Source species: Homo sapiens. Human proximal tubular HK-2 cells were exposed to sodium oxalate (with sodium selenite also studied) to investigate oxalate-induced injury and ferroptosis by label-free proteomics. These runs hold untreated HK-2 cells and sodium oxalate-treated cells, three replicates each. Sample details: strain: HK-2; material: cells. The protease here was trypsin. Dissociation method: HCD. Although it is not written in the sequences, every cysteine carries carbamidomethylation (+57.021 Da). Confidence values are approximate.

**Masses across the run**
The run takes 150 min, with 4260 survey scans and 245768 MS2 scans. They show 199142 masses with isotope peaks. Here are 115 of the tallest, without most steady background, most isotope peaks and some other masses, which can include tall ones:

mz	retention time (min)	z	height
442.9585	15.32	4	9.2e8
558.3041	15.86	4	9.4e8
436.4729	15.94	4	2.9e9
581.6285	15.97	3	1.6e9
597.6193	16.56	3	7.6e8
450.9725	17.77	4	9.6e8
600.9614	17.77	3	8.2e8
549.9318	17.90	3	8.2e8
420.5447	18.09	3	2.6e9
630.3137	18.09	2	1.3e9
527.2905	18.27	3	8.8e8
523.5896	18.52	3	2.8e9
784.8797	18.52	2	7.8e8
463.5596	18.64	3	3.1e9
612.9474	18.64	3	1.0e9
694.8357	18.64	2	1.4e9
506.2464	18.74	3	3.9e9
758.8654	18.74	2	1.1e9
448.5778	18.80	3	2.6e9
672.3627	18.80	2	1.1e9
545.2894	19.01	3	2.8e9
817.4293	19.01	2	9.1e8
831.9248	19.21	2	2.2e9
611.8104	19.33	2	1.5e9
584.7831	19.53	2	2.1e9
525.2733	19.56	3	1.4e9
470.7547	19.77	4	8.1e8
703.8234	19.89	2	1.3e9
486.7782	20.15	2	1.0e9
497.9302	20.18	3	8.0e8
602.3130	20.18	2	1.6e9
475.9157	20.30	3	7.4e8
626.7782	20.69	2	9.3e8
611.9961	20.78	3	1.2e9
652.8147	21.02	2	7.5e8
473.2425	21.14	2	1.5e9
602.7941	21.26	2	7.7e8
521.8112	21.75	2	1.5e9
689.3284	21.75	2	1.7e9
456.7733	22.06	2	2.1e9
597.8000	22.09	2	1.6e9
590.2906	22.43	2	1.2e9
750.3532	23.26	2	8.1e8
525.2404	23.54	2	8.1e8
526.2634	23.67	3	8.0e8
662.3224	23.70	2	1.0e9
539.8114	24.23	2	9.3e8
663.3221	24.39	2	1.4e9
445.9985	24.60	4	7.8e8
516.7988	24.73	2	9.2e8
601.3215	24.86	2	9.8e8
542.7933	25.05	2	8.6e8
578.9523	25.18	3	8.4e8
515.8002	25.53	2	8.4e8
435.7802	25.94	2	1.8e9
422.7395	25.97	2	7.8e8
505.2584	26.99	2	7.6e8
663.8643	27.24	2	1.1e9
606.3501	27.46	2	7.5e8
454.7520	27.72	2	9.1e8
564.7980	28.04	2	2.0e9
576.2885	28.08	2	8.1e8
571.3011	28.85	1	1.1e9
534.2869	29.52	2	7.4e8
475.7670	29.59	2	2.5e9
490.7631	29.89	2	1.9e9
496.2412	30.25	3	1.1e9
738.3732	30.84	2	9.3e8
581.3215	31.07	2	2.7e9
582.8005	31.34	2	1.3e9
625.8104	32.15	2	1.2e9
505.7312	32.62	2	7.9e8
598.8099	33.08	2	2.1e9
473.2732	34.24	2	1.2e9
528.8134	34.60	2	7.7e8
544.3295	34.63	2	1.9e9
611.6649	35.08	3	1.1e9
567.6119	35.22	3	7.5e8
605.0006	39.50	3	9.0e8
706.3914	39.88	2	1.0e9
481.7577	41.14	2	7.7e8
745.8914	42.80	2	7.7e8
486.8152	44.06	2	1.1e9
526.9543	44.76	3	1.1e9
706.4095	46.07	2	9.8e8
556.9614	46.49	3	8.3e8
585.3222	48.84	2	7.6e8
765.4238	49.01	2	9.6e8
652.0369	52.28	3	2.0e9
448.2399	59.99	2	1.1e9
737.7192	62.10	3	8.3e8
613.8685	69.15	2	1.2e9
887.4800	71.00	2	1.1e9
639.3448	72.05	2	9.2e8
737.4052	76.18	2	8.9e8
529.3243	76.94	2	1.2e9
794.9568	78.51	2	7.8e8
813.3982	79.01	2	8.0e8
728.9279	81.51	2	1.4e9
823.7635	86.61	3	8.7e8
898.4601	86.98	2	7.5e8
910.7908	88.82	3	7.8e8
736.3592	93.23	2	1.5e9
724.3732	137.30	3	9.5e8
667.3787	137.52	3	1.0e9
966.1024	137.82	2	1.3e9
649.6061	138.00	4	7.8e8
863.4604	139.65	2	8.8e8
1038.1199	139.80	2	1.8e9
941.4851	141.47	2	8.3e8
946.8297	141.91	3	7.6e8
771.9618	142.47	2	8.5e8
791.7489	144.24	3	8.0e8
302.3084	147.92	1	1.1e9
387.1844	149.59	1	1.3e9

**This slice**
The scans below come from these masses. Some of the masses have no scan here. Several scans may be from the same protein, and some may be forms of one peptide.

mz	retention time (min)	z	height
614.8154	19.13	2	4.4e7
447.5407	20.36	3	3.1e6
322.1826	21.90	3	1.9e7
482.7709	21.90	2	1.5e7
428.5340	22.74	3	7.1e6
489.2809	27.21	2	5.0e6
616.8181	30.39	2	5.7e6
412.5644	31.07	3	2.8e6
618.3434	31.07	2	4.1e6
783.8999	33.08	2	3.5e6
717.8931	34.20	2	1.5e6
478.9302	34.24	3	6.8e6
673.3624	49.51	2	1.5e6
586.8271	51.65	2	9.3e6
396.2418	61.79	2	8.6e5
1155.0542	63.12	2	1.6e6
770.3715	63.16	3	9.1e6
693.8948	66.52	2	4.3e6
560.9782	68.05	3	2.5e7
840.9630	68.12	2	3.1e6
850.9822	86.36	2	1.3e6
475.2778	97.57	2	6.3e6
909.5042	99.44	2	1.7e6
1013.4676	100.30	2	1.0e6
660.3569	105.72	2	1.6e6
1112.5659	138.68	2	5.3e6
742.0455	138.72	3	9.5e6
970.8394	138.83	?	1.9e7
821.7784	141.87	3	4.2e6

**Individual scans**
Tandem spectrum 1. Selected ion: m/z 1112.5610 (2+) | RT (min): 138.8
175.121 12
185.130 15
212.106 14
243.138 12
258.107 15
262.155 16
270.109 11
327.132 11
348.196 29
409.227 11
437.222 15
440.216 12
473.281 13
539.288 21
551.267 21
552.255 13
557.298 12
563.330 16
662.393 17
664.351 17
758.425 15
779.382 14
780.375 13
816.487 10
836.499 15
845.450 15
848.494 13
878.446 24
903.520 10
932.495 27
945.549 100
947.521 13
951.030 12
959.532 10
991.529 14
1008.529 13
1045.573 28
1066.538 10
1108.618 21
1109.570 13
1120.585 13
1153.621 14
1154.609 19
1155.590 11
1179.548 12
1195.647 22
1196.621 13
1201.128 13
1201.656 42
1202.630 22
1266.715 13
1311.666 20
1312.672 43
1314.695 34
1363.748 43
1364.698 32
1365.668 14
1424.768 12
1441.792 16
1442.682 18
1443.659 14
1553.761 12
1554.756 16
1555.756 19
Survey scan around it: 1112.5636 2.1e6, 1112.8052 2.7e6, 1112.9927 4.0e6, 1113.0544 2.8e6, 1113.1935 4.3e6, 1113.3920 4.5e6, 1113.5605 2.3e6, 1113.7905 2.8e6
Match: NPSAMAVESFMATAPFVQIGR [0.65] or IGPYTNFVNIGERCNVAGSR [0.10] or something unlisted [0.25]
From: Transmembrane protein 43 (TMEM43, Q9BTV4), if the peptide is right
Annotation under the best match:
* 175.121 = y1
* 212.106 = b2
* 473.281 = y4
* 816.487 = y7
* 1424.768 = y13
* 1553.761 = y14
* 1554.756 = y14 isotope
* 1555.756 = y14 2nd isotope

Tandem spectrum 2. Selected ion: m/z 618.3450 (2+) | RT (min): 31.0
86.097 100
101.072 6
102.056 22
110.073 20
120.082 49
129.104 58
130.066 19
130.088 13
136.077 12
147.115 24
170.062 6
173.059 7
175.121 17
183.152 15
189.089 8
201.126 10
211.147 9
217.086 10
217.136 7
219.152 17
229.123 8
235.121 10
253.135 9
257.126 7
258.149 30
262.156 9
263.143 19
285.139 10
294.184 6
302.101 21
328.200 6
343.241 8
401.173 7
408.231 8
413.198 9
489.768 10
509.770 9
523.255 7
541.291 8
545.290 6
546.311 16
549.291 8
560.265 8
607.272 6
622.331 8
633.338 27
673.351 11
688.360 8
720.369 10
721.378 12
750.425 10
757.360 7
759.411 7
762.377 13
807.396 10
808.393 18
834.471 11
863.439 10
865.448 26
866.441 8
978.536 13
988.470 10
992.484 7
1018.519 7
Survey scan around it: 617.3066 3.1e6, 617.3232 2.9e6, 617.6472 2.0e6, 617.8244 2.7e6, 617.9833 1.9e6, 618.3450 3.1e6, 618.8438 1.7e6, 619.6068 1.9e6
Match: SGLIDKVDNFK [0.99]
From: Transmembrane protein 43 (TMEM43, Q9BTV4)
Annotation:
* 86.097 = imm L/I
* 120.082 = imm F
* 129.104 = y1-H2O
* 130.088 = y1-NH3
* 147.115 = y1
* 258.149 = b3
* 294.184 = y2
* 408.231 = y3
* 489.768 = y8^2+
* 523.255 = y4
* 545.290 = b10^2+
* 546.311 = y9^2+
* 622.331 = y5
* 750.425 = y6
* 865.448 = y7
* 978.536 = y8

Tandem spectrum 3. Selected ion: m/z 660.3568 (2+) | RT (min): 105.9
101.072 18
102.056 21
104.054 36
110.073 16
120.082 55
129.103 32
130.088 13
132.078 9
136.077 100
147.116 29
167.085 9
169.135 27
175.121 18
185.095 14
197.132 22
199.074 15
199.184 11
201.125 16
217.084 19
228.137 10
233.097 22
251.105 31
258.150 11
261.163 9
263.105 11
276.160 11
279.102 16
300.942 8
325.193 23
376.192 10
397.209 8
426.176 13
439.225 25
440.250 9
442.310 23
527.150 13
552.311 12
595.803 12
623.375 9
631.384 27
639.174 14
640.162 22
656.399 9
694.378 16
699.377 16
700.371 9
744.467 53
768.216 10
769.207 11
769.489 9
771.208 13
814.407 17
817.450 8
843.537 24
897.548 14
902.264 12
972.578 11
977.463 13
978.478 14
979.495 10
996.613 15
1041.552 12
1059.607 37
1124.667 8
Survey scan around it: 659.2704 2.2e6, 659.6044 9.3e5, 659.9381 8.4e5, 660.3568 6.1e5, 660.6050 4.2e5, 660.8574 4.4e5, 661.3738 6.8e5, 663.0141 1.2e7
Match: EMSEVLTEILR [0.99]
From: Mitochondrial import inner membrane translocase subunit TIM44 (TIMM44, O43615)
Annotation:
* 102.056 = a1
* 104.054 = imm M
* 175.121 = y1
* 233.097 = a2
* 631.384 = y5
* 744.467 = y6
* 843.537 = y7
* 972.578 = y8
* 1059.607 = y9

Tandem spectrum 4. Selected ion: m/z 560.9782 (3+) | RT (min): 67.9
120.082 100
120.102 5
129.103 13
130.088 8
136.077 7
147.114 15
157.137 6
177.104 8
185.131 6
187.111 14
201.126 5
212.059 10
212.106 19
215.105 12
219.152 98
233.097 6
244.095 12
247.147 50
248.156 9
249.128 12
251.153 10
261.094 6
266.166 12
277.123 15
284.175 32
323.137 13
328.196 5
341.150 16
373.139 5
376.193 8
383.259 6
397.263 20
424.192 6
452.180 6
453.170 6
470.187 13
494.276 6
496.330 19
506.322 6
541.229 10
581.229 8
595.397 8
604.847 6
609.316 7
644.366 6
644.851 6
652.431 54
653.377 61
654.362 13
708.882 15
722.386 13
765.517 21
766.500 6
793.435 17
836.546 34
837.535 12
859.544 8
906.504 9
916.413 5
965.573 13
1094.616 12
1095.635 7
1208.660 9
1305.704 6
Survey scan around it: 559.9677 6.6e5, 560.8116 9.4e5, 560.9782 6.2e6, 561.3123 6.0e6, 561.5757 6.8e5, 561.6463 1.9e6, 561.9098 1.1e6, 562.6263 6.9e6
Match: VFEPNEEALGVVLHK [0.99]
From: Mitochondrial import inner membrane translocase subunit TIM44 (TIMM44, O43615)
Annotation:
* 120.082 = imm F
* 129.103 = y1-H2O
* 130.088 = y1-NH3
* 147.114 = y1
* 157.137 = int AL-CO
* 185.131 = int AL
* 212.106 = int PN
* 219.152 = a2
* 244.095 = int NE
* 247.147 = b2
* 249.128 = int FE-CO
* 251.153 = int LH
* 266.166 = y2-H2O
* 277.123 = int FE
* 284.175 = y2
* 323.137 = int EPN-H2O
* 341.150 = int EPN
* 373.139 = int NEE
* 376.193 = b3
* 383.259 = y7^2+
* 397.263 = y3
* 496.330 = y4
* 541.229 = int PNEEA
* 595.397 = y5
* 604.847 = y11^2+
* 644.366 = y12-H2O^2+
* 644.851 = y12-NH3^2+
* 652.431 = y6
* 653.377 = y12^2+
* 708.882 = y13-H2O^2+
* 765.517 = y7
* 836.546 = y8
* 916.413 = b8
* 965.573 = y9
* 1094.616 = y10
* 1208.660 = y11
* 1305.704 = y12

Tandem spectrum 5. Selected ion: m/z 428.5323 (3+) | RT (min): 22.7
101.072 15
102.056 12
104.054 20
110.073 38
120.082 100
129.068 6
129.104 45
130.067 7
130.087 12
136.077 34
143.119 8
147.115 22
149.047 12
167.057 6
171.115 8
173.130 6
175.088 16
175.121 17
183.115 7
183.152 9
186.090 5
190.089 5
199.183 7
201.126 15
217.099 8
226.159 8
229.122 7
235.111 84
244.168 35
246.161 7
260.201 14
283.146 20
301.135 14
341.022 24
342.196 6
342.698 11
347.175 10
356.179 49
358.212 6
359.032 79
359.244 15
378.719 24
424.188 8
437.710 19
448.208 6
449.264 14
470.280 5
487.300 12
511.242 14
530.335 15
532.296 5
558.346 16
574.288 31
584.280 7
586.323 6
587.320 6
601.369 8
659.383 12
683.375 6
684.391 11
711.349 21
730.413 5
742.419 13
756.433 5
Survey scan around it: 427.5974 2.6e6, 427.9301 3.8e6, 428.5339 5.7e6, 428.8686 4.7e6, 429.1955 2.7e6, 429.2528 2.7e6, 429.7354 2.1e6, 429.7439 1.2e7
Match: DFFYHSENPK [0.99]
From: Transmembrane protein 43 (TMEM43, Q9BTV4)
Annotation:
* 102.056 = imm E
* 110.073 = imm H
* 120.082 = imm F
* 129.104 = y1-H2O
* 130.087 = y1-NH3
* 136.077 = imm Y
* 147.115 = y1
* 226.159 = y2-H2O
* 235.111 = a2
* 244.168 = y2
* 301.135 = int YH
* 347.175 = y6-H2O^2+
* 356.179 = y6^2+
* 358.212 = y3
* 437.710 = y7^2+
* 511.242 = y8^2+
* 574.288 = y5
* 711.349 = y6

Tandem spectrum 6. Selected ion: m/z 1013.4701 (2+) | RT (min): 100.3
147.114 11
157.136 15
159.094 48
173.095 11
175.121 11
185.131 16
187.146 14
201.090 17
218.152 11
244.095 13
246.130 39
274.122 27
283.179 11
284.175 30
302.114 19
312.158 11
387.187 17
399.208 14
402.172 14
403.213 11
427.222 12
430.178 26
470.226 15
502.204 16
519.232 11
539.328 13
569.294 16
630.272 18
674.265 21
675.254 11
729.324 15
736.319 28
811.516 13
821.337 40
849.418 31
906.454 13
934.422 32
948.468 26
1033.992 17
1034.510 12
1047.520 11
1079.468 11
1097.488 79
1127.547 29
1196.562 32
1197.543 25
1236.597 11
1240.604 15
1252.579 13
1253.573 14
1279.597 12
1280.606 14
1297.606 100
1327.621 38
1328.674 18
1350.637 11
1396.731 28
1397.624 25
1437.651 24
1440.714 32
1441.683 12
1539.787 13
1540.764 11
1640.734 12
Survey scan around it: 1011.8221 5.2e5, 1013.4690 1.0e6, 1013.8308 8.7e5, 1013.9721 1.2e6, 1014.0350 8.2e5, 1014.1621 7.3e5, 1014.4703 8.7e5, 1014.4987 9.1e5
Match: AEWDQVTVYLFCDDHK [0.99]
From: Ribosomal biogenesis protein LAS1L (LAS1L, Q9Y4W2)
Annotation:
* 147.114 = y1
* 159.094 = imm W
* 173.095 = a2
* 201.090 = b2
* 284.175 = y2
* 399.208 = y3
* 430.178 = int WDQ
* 502.204 = b4
* 674.265 = y5
* 729.324 = b6
* 821.337 = y6
* 934.422 = y7
* 1079.468 = y8-H2O
* 1097.488 = y8
* 1196.562 = y9
* 1279.597 = y10-H2O
* 1280.606 = y10-H2O isotope
* 1297.606 = y10

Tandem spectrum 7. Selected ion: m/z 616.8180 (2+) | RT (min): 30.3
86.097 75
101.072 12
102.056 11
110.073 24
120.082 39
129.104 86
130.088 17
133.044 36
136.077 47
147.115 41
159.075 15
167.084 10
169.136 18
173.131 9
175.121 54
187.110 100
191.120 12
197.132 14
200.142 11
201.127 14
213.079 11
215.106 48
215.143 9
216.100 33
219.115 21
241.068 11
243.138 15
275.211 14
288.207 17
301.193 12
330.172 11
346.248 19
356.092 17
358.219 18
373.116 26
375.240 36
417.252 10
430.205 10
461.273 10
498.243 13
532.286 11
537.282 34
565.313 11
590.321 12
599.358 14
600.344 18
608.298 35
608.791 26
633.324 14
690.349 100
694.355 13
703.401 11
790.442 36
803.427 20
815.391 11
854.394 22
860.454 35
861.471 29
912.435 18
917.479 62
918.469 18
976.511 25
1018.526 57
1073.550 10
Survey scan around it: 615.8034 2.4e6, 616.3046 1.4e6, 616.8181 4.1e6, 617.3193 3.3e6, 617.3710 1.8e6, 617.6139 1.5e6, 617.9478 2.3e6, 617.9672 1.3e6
Match: DVTGGLGTDELR [0.99]
From: Ribosomal biogenesis protein LAS1L (LAS1L, Q9Y4W2)
Annotation:
* 86.097 = imm L/I
* 102.056 = imm E
* 175.121 = y1
* 187.110 = a2
* 215.106 = b2
* 216.100 = int TGG
* 288.207 = y2
* 417.252 = y3
* 430.205 = b5
* 532.286 = y4
* 608.298 = precursor-NH3^2+
* 633.324 = y5
* 690.349 = y6
* 803.427 = y7
* 860.454 = y8
* 917.479 = y9
* 1018.526 = y10

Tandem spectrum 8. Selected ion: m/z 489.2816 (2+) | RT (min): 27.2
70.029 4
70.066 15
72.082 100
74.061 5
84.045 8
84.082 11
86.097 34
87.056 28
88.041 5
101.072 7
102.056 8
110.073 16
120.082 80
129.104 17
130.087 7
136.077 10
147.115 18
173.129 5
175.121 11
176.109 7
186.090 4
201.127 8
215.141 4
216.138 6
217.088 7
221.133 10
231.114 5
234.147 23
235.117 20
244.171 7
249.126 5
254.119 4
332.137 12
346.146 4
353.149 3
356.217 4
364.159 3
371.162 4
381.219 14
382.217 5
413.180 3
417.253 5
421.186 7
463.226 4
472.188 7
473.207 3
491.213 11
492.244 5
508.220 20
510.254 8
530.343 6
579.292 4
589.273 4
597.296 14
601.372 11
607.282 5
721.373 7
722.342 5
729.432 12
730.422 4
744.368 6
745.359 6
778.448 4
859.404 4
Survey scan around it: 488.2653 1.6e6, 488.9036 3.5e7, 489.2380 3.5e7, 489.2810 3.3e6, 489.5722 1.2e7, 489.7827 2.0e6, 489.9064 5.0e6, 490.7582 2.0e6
Match: FTQALLER [0.45] or something unlisted [0.55]
From: Ribosomal biogenesis protein LAS1L (LAS1L, Q9Y4W2), if the peptide is right
Annotation:
* 74.061 = imm T
* 84.045 = imm E-H2O
* 86.097 = imm L/I
* 101.072 = imm Q
* 102.056 = imm E
* 120.082 = imm F
* 175.121 = y1
* 221.133 = a2
* 231.114 = b2-H2O
* 249.126 = b2
* 356.217 = y6-H2O^2+
* 417.253 = y3
* 601.372 = y5
* 729.432 = y6

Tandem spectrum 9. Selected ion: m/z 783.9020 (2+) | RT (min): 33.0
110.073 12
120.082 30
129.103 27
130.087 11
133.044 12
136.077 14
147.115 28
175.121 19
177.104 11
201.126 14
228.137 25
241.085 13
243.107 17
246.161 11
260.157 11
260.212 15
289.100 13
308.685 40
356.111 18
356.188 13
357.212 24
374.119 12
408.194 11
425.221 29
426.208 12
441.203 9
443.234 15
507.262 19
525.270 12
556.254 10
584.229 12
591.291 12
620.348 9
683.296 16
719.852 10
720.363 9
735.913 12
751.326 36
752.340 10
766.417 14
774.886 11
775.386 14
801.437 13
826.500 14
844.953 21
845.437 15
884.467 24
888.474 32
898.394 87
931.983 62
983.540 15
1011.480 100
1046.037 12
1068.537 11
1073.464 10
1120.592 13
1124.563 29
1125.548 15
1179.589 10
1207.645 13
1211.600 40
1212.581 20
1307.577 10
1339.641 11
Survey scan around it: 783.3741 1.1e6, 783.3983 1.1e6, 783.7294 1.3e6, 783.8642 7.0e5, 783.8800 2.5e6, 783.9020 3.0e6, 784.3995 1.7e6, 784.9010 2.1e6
Match: INQSIIFCNSSQR [0.99]
From: Probable ATP-dependent RNA helicase DDX6 (DDX6, P26196)
Annotation:
* 120.082 = imm F
* 133.044 = imm C(cam)
* 175.121 = y1
* 228.137 = b2
* 425.221 = b4-H2O
* 443.234 = b4
* 591.291 = y5
* 751.326 = y6
* 774.886 = precursor-H2O^2+
* 775.386 = precursor-NH3^2+
* 898.394 = y7
* 1011.480 = y8
* 1124.563 = y9
* 1211.600 = y10

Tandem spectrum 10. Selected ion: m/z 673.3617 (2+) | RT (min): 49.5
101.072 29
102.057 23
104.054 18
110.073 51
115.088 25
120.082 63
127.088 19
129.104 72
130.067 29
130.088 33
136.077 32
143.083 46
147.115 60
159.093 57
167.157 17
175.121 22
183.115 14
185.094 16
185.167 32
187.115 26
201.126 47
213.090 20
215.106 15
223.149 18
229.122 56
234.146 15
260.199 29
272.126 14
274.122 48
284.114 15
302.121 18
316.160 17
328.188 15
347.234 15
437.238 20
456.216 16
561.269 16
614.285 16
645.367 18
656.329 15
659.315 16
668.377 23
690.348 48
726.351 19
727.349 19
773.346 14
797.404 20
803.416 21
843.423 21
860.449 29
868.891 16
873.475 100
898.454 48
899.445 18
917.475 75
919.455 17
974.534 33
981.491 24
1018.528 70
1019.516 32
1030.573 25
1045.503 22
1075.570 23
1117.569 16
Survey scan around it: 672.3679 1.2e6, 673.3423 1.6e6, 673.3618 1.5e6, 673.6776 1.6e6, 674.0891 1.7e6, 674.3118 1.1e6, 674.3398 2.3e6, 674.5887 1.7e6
Relative to scan 7, this peptide measures about 113.09 Da heavier. Shared peaks include that scan's y1, y6, y7, y8, y9 and y10. Shifted by that mass: that scan's b2 to 328.188 (b3 here).
Match: LDVTGGLGTDELR [0.99]
From: Ribosomal biogenesis protein LAS1L (LAS1L, Q9Y4W2)
Annotation:
* 102.057 = imm E
* 175.121 = y1
* 201.126 = a2
* 229.122 = b2
* 328.188 = b3
* 690.348 = y6
* 803.416 = y7
* 843.423 = y8-NH3
* 860.449 = y8
* 899.445 = y9-H2O
* 917.475 = y9
* 1018.528 = y10
* 1117.569 = y11

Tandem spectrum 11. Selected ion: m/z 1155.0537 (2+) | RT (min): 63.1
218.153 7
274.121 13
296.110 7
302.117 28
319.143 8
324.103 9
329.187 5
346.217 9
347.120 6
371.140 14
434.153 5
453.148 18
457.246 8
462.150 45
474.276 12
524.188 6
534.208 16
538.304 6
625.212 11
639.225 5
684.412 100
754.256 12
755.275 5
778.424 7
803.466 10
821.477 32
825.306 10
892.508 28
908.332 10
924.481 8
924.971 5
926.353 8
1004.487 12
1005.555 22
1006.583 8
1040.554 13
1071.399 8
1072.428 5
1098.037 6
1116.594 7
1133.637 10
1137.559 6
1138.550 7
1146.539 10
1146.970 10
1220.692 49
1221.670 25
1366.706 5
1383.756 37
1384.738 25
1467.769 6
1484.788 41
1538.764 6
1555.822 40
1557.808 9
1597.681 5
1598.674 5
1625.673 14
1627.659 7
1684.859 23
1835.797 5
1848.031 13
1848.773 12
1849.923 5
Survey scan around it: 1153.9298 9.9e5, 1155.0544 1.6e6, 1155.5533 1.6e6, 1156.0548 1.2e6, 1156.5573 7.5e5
Match: DWCYEATYSQLAHPIQQAK [0.99]
From: Mitochondrial import inner membrane translocase subunit TIM44 (TIMM44, O43615)
Annotation:
* 218.153 = y2
* 274.121 = a2
* 296.110 = int CY-CO
* 302.117 = b2
* 324.103 = int CY
* 329.187 = y3-NH3
* 346.217 = y3
* 347.120 = int WC
* 434.153 = a3
* 453.148 = int CYE
* 457.246 = y4-NH3
* 462.150 = b3
* 474.276 = y4
* 524.188 = int CYEA
* 538.304 = int PIQQA
* 625.212 = b4
* 684.412 = y6
* 754.256 = b5
* 778.424 = y14^2+
* 821.477 = y7
* 825.306 = b6
* 892.508 = y8
* 908.332 = b7-H2O
* 924.481 = y16^2+
* 926.353 = b7
* 1004.487 = y17^2+
* 1071.399 = b8-H2O
* 1133.637 = y10
* 1146.539 = precursor-NH3^2+
* 1220.692 = y11
* 1366.706 = y12-NH3
* 1383.756 = y12
* 1467.769 = y13-NH3
* 1484.788 = y13
* 1555.822 = y14
* 1625.673 = b13
* 1684.859 = y15
* 1835.797 = b15

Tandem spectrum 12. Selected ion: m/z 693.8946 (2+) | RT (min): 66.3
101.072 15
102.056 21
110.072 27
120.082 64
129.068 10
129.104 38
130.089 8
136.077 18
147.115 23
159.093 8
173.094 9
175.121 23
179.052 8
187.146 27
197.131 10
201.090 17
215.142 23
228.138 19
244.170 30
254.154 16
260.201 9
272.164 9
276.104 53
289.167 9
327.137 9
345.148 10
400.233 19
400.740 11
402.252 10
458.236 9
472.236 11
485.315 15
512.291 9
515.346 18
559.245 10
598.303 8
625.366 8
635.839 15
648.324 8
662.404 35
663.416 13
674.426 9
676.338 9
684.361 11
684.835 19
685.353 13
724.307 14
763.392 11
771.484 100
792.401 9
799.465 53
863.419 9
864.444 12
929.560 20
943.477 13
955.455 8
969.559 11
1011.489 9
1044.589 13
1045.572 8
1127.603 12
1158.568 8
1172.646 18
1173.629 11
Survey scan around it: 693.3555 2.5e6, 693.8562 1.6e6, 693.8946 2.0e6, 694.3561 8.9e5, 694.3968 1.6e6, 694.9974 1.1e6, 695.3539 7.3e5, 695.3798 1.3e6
Match: LTGADGTPPGFLLK [0.99]
From: Mitochondrial 2-oxoglutarate/malate carrier protein (SLC25A11, Q02978)
Annotation:
* 120.082 = imm F
* 129.104 = y1-H2O
* 130.089 = y1-NH3
* 147.115 = y1
* 187.146 = a2
* 197.131 = b2-H2O
* 215.142 = b2
* 244.170 = a3
* 254.154 = b3-H2O
* 260.201 = y2
* 272.164 = b3
* 458.236 = b5
* 512.291 = int PPGFL
* 674.426 = y6
* 771.484 = y7
* 792.401 = b9-H2O
* 929.560 = y9
* 1044.589 = y10
* 1127.603 = b12
* 1172.646 = y12

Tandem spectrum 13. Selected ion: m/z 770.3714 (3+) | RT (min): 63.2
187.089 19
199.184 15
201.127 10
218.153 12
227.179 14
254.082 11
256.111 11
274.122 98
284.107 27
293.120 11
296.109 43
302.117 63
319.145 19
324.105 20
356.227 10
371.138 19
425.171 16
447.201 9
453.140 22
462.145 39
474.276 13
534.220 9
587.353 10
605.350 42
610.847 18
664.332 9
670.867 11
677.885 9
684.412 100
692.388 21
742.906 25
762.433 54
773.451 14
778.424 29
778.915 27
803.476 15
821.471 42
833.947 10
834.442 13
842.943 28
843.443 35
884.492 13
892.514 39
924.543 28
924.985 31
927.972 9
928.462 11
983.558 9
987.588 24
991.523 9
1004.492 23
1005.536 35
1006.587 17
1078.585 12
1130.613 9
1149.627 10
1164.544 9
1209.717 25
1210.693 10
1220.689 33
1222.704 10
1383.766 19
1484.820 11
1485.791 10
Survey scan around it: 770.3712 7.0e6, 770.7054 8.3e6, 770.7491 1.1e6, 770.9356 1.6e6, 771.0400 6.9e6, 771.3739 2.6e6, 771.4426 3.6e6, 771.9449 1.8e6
The same neutral mass as scan 11, in a different charge state and at about the same time. The peaks in common include that scan's y4, y6, y7, y8, y11, y12, y14^2+ and y17^2+.
Match: DWCYEATYSQLAHPIQQAK [0.99]
From: Mitochondrial import inner membrane translocase subunit TIM44 (TIMM44, O43615)
Annotation:
* 201.127 = y2-NH3
* 218.153 = y2
* 274.122 = a2
* 284.107 = b2-H2O
* 296.109 = int CY-CO
* 302.117 = b2
* 324.105 = int CY
* 462.145 = b3
* 474.276 = y4
* 587.353 = y5
* 610.847 = y11^2+
* 684.412 = y6
* 692.388 = y12^2+
* 742.906 = y13^2+
* 778.424 = y14^2+
* 821.471 = y7
* 833.947 = y15-H2O^2+
* 834.442 = y15-NH3^2+
* 842.943 = y15^2+
* 843.443 = y15^2+ isotope
* 892.514 = y8
* 1004.492 = y17^2+
* 1220.689 = y11
* 1383.766 = y12

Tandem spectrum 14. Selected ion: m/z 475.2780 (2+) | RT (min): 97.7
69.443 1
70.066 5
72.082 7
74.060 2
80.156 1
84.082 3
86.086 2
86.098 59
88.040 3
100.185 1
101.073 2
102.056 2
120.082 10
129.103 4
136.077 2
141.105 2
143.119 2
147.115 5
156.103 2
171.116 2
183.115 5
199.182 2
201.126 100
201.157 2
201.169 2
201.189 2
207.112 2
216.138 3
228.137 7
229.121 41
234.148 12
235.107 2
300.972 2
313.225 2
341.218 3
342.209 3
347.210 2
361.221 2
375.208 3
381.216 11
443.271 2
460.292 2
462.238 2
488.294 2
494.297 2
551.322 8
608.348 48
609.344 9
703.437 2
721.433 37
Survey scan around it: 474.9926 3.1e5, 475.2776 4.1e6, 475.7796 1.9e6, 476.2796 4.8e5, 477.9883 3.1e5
Match: DLLGGLFSK [0.99]
From: Mitochondrial import inner membrane translocase subunit TIM44 (TIMM44, O43615)
Annotation:
* 84.082 = imm K-NH3
* 86.098 = imm L/I
* 88.040 = a1
* 120.082 = imm F
* 129.103 = y1-H2O
* 143.119 = int LG-CO
* 147.115 = y1
* 171.116 = int LG
* 201.126 = a2
* 216.138 = y2-H2O
* 228.137 = int LGG
* 229.121 = b2
* 234.148 = y2
* 342.209 = b3
* 361.221 = y7^2+
* 375.208 = int GGLF
* 381.216 = y3
* 494.297 = y4
* 551.322 = y5
* 608.348 = y6
* 721.433 = y7

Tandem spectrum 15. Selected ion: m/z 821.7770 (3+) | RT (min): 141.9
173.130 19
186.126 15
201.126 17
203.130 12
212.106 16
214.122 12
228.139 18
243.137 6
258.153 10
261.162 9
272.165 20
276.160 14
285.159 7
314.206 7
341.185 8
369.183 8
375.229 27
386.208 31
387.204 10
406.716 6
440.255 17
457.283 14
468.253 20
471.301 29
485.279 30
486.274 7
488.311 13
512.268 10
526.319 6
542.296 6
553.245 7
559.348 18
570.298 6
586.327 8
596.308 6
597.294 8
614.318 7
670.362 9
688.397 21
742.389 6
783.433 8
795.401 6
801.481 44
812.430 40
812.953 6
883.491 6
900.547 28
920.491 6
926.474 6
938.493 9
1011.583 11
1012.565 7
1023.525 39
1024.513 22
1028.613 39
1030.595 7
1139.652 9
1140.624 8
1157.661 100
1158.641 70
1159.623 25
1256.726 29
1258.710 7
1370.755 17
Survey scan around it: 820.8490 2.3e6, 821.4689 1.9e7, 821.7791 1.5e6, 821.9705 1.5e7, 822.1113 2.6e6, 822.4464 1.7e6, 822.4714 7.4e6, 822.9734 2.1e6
Match: SIIYGLQYLFLEPNPEDPLNK [0.90]
From: NEDD8-conjugating enzyme Ubc12 (UBE2M, P61081)
Annotation:
* 173.130 = a2
* 201.126 = b2
* 261.162 = y2
* 285.159 = y5-NH3^2+
* 314.206 = b3
* 406.716 = y7^2+
* 471.301 = y4
* 512.268 = y9^2+
* 586.327 = y5
* 795.401 = y7-NH3
* 812.430 = y7
* 920.491 = b8-H2O
* 926.474 = y8
* 938.493 = b8
* 1023.525 = y9

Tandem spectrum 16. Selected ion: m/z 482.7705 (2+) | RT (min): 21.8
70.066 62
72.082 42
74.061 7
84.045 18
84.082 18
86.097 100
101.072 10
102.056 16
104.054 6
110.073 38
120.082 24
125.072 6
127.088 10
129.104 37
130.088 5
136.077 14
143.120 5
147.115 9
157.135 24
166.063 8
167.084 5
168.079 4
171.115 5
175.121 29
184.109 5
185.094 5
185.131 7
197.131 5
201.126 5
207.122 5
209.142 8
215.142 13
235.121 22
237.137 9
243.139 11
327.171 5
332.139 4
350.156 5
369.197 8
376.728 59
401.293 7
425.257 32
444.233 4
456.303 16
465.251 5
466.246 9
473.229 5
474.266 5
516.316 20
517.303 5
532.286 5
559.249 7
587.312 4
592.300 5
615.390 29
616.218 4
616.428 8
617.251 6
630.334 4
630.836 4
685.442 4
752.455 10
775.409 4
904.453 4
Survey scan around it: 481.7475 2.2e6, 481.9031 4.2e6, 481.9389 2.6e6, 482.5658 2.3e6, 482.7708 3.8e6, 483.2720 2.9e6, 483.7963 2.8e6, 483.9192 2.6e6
Match: DPHVDIIR [0.99]
From: Transmembrane protein 43 (TMEM43, Q9BTV4)
Annotation:
* 70.066 = imm P
* 72.082 = imm V
* 86.097 = imm L/I
* 110.073 = imm H
* 175.121 = y1
* 185.094 = a2
* 209.142 = int HV-CO
* 235.121 = int PH
* 237.137 = int HV
* 332.139 = b3-H2O
* 350.156 = b3
* 376.728 = y6^2+
* 401.293 = y3
* 425.257 = y7^2+
* 465.251 = int HVDI
* 516.316 = y4
* 615.390 = y5
* 752.455 = y6

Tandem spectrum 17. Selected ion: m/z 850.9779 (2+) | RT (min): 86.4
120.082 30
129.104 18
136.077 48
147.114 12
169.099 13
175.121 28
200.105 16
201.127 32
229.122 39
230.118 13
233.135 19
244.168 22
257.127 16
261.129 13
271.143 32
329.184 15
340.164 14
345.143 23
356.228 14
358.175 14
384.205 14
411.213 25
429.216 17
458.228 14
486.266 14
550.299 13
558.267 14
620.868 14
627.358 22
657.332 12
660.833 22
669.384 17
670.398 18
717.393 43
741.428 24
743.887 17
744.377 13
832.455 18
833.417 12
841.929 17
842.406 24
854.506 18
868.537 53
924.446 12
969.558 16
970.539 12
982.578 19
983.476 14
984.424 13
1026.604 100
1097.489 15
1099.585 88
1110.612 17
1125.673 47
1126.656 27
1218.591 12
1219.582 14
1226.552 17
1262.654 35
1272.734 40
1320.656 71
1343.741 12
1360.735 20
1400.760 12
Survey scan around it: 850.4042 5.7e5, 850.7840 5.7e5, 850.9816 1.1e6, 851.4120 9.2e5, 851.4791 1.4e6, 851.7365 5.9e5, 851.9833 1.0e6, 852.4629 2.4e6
Match: AGATGAFVGTPAEVALIR [0.90]
From: Mitochondrial 2-oxoglutarate/malate carrier protein (SLC25A11, Q02978)
Annotation:
* 120.082 = imm F
* 175.121 = y1
* 200.105 = b3
* 340.164 = b5-H2O
* 358.175 = b5
* 429.216 = b6
* 558.267 = b7-H2O
* 657.332 = b8-H2O
* 833.417 = b10
* 868.537 = y8
* 969.558 = y9
* 1026.604 = y10
* 1125.673 = y11
* 1272.734 = y12

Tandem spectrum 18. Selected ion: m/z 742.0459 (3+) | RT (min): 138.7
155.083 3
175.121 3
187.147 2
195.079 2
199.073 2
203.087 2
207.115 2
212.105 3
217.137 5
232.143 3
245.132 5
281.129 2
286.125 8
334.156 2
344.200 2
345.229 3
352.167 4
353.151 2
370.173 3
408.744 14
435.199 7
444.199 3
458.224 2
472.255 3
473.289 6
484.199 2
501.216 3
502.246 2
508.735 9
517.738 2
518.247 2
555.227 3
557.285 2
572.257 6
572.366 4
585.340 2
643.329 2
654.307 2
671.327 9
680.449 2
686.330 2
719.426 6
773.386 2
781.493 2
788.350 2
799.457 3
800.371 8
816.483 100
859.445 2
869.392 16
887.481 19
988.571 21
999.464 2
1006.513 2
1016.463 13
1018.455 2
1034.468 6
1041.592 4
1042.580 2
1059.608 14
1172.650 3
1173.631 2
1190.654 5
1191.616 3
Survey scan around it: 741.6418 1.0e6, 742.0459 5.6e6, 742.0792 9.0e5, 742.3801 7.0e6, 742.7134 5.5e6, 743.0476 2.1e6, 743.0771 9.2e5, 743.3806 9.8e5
Match: NPSAMAVESFMATAPFVQIGR [0.99]
From: Transmembrane protein 43 (TMEM43, Q9BTV4)
Annotation:
* 175.121 = y1
* 195.079 = b2-NH3
* 203.087 = int AM
* 212.105 = b2
* 217.137 = int PF-CO
* 232.143 = y2
* 245.132 = int PF
* 281.129 = b3-H2O
* 344.200 = int PFV
* 345.229 = y3
* 352.167 = b4-H2O
* 353.151 = b4-NH3
* 370.173 = b4
* 408.744 = y7^2+
* 473.289 = y4
* 501.216 = b5
* 555.227 = b6-NH3
* 557.285 = int PSAMAV
* 572.257 = b6
* 643.329 = a7
* 671.327 = b7
* 719.426 = y6
* 799.457 = y7-NH3
* 800.371 = b8
* 816.483 = y7
* 869.392 = b9-H2O
* 988.571 = y9
* 1016.463 = b10-H2O
* 1034.468 = b10
* 1041.592 = y10-H2O
* 1042.580 = y10-NH3
* 1059.608 = y10
* 1172.650 = y11-H2O
* 1173.631 = y11-NH3
* 1190.654 = y11

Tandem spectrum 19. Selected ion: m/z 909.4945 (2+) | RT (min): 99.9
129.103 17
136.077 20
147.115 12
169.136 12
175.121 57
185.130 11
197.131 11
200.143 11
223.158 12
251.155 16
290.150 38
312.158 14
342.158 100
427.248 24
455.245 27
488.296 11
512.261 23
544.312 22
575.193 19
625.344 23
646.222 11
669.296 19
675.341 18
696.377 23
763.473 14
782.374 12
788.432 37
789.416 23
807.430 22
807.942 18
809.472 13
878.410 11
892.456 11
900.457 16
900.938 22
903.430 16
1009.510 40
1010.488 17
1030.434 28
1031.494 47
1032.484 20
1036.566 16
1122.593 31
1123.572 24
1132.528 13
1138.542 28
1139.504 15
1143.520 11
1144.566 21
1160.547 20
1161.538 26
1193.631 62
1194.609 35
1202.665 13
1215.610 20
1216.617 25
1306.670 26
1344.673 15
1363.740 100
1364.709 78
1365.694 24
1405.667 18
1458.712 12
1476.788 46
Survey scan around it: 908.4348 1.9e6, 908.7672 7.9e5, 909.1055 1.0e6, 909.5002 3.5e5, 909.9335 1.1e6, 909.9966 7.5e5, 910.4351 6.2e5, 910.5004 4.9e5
Match: FGHLGLAINLITYDDR [0.99]
From: Probable ATP-dependent RNA helicase DDX6 (DDX6, P26196)
Annotation:
* 136.077 = imm Y
* 175.121 = y1
* 185.130 = int LA
* 223.158 = int HL-CO
* 251.155 = int HL
* 290.150 = y2
* 342.158 = b3
* 427.248 = a4
* 455.245 = b4
* 512.261 = b5
* 625.344 = b6
* 669.296 = y5
* 696.377 = b7
* 782.374 = y6
* 807.430 = y14^2+
* 809.472 = b8
* 878.410 = y7-NH3
* 1009.510 = y8
* 1122.593 = y9
* 1193.631 = y10
* 1363.740 = y12
* 1476.788 = y13

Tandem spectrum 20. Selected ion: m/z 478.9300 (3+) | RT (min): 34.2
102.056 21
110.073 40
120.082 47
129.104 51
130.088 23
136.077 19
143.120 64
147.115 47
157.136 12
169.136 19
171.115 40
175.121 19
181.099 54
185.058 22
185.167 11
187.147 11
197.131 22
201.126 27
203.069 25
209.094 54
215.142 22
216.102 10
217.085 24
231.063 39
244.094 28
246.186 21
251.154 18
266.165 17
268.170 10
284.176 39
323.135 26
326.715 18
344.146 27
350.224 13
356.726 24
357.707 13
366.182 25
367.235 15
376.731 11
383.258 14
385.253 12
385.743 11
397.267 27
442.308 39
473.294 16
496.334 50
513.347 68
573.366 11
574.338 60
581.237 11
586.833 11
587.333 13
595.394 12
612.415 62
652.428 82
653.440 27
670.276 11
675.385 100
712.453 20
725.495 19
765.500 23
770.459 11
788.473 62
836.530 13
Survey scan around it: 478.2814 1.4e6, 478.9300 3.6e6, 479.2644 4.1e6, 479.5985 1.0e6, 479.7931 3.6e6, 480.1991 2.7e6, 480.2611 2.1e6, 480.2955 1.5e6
Against scan 4, this peptide measures about 246.14 Da lighter. The peaks in common include that scan's y1, y2, y3, y4, y5, y6, y7 and y7^2+. Shifted by that mass: that scan's b8 to 670.276 (b6 here).
Match: EPNEEALGVVLHK [0.99]
From: Mitochondrial import inner membrane translocase subunit TIM44 (TIMM44, O43615)
Annotation:
* 102.056 = a1
* 110.073 = imm H
* 129.104 = y1-H2O
* 130.088 = y1-NH3
* 147.115 = y1
* 209.094 = b2-H2O
* 266.165 = y2-H2O
* 284.176 = y2
* 323.135 = b3-H2O
* 326.715 = y6^2+
* 350.224 = int VLH
* 383.258 = y7^2+
* 397.267 = y3
* 496.334 = y4
* 581.237 = b5-H2O
* 595.394 = y5
* 652.428 = y6
* 670.276 = b6
* 765.500 = y7

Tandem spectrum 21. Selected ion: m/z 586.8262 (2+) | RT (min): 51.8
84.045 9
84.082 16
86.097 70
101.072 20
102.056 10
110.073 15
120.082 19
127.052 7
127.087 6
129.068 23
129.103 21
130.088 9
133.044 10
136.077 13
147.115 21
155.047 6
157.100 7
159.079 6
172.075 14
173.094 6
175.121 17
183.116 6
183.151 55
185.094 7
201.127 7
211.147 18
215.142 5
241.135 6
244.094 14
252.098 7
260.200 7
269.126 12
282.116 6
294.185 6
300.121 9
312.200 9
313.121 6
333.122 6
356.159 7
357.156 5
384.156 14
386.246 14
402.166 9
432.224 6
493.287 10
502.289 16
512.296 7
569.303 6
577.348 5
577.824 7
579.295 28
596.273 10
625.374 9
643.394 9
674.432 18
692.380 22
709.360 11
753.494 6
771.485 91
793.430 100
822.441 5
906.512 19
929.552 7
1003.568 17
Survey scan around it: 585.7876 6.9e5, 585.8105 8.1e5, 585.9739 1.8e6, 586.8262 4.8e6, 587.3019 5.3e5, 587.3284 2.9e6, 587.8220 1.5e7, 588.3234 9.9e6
Relative to scan 12, the neutral mass is about 214.14 Da lighter. The peaks in common include scan 12's y1, y2, y6, y7 and y9. Shifted by that mass: that scan's b5 to 244.094 (b3 here).
Match: GADGTPPGFLLK [0.99]
From: Mitochondrial 2-oxoglutarate/malate carrier protein (SLC25A11, Q02978)
Annotation:
* 84.082 = imm K-NH3
* 86.097 = imm L/I
* 101.072 = a2
* 120.082 = imm F
* 129.068 = b2
* 129.103 = y1-H2O
* 130.088 = y1-NH3
* 147.115 = y1
* 244.094 = b3
* 260.200 = y2
* 384.156 = b5-H2O
* 386.246 = y7^2+
* 402.166 = b5
* 512.296 = int PPGFL
* 577.824 = precursor-H2O^2+
* 596.273 = b7
* 625.374 = int PPGFLL
* 674.432 = y6
* 771.485 = y7
* 929.552 = y9

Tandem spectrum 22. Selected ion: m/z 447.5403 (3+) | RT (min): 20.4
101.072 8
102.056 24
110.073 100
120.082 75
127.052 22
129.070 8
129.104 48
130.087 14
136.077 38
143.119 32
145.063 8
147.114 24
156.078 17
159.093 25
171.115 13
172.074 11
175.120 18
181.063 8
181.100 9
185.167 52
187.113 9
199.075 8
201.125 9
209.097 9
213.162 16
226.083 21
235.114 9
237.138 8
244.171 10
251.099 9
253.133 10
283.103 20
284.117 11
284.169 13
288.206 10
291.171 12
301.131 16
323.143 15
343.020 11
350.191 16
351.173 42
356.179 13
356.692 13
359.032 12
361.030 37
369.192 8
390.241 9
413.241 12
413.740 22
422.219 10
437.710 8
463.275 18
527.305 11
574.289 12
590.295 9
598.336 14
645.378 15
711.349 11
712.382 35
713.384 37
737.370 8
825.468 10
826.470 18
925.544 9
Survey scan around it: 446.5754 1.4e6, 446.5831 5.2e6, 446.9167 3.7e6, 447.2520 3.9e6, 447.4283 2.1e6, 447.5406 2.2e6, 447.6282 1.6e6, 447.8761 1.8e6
Relative to scan 5, the neutral mass is about 57.02 Da heavier. The peaks in common include that scan's y1, y2, y5, y6, y6^2+ and y7^2+.
Match: GDFFYHSENPK [0.90]
From: Transmembrane protein 43 (TMEM43, Q9BTV4)
Annotation:
* 102.056 = imm E
* 110.073 = imm H
* 120.082 = imm F
* 129.104 = y1-H2O
* 130.087 = y1-NH3
* 136.077 = imm Y
* 145.063 = a2
* 147.114 = y1
* 244.171 = y2
* 356.179 = y6^2+
* 437.710 = y7^2+
* 574.289 = y5
* 711.349 = y6

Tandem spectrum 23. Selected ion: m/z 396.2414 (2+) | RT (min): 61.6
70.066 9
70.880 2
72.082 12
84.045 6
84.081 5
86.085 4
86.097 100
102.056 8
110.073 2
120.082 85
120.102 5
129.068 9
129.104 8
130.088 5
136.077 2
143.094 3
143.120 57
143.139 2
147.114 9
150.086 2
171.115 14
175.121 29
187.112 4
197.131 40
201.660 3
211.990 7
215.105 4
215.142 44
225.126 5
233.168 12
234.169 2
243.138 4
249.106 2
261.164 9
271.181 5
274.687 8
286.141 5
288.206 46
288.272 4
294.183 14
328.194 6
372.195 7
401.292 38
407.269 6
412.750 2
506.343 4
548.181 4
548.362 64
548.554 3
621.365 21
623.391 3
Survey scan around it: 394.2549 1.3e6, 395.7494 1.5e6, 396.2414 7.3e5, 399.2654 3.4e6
Match: GLDVLFK [0.80] or something unlisted [0.20]
From: Mitochondrial 2-oxoglutarate/malate carrier protein (SLC25A11, Q02978), if the peptide is right
Annotation:
* 72.082 = imm V
* 84.081 = imm K-NH3
* 86.097 = imm L/I
* 120.082 = imm F
* 129.104 = y1-H2O
* 130.088 = y1-NH3
* 143.120 = a2
* 147.114 = y1
* 171.115 = b2
* 215.105 = int DV
* 233.168 = int LF-CO
* 261.164 = int LF
* 286.141 = b3
* 294.183 = y2
* 407.269 = y3
* 506.343 = y4
* 621.365 = y5

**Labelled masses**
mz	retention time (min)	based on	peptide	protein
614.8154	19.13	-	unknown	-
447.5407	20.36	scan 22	GDFFYHSENPK	TMEM43
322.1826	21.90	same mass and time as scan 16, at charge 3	DPHVDIIR	TMEM43
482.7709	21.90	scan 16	DPHVDIIR	TMEM43
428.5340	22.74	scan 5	DFFYHSENPK	TMEM43
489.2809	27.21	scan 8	FTQALLER (only a guess)	LAS1L, if the peptide is right
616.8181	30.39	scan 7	DVTGGLGTDELR	LAS1L
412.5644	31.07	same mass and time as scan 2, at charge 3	SGLIDKVDNFK	TMEM43
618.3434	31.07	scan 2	SGLIDKVDNFK	TMEM43
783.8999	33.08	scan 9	INQSIIFCNSSQR	DDX6
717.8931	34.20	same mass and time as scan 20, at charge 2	EPNEEALGVVLHK	TIMM44
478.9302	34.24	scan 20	EPNEEALGVVLHK	TIMM44
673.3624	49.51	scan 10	LDVTGGLGTDELR	LAS1L
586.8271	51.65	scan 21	GADGTPPGFLLK	SLC25A11
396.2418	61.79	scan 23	GLDVLFK (uncertain)	SLC25A11, if the peptide is right
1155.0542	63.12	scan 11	DWCYEATYSQLAHPIQQAK	TIMM44
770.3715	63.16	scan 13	DWCYEATYSQLAHPIQQAK	TIMM44
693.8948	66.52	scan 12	LTGADGTPPGFLLK	SLC25A11
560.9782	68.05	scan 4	VFEPNEEALGVVLHK	TIMM44
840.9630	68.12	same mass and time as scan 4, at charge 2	VFEPNEEALGVVLHK	TIMM44
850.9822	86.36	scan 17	AGATGAFVGTPAEVALIR	SLC25A11
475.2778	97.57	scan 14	DLLGGLFSK	TIMM44
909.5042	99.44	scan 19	FGHLGLAINLITYDDR	DDX6
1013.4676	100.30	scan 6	AEWDQVTVYLFCDDHK	LAS1L
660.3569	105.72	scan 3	EMSEVLTEILR	TIMM44
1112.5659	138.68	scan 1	NPSAMAVESFMATAPFVQIGR (uncertain)	TMEM43, if the peptide is right
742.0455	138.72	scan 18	NPSAMAVESFMATAPFVQIGR	TMEM43
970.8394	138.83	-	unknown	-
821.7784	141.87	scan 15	SIIYGLQYLFLEPNPEDPLNK	UBE2M

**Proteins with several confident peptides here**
- Scans 2, 5, 16, 18 and 22: 5 peptides of Transmembrane protein 43 (TMEM43, Q9BTV4). These scans cover residues 169-189, 194-204, 213-220 and 222-232 of its 400 residues. Scan 1 may belong here too.
- Scans 3, 4, 11, 13, 14 and 20: 5 peptides of Mitochondrial import inner membrane translocase subunit TIM44 (TIMM44, O43615). These scans cover residues 223-237, 285-293, 295-305 and 341-359 of its 452 residues.
- Scans 6, 7 and 10: 3 peptides of Ribosomal biogenesis protein LAS1L (LAS1L, Q9Y4W2). These scans cover residues 49-64 and 100-112 of its 734 residues. Scan 8 may belong here too.
- Scans 9 and 19: 2 peptides of Probable ATP-dependent RNA helicase DDX6 (DDX6, P26196). These scans cover residues 334-346 and 428-443 of its 483 residues.
- Scans 12, 17 and 21: 3 peptides of Mitochondrial 2-oxoglutarate/malate carrier protein (SLC25A11, Q02978). These scans cover residues 109-122 and 129-146 of its 314 residues. Scan 23 may belong here too.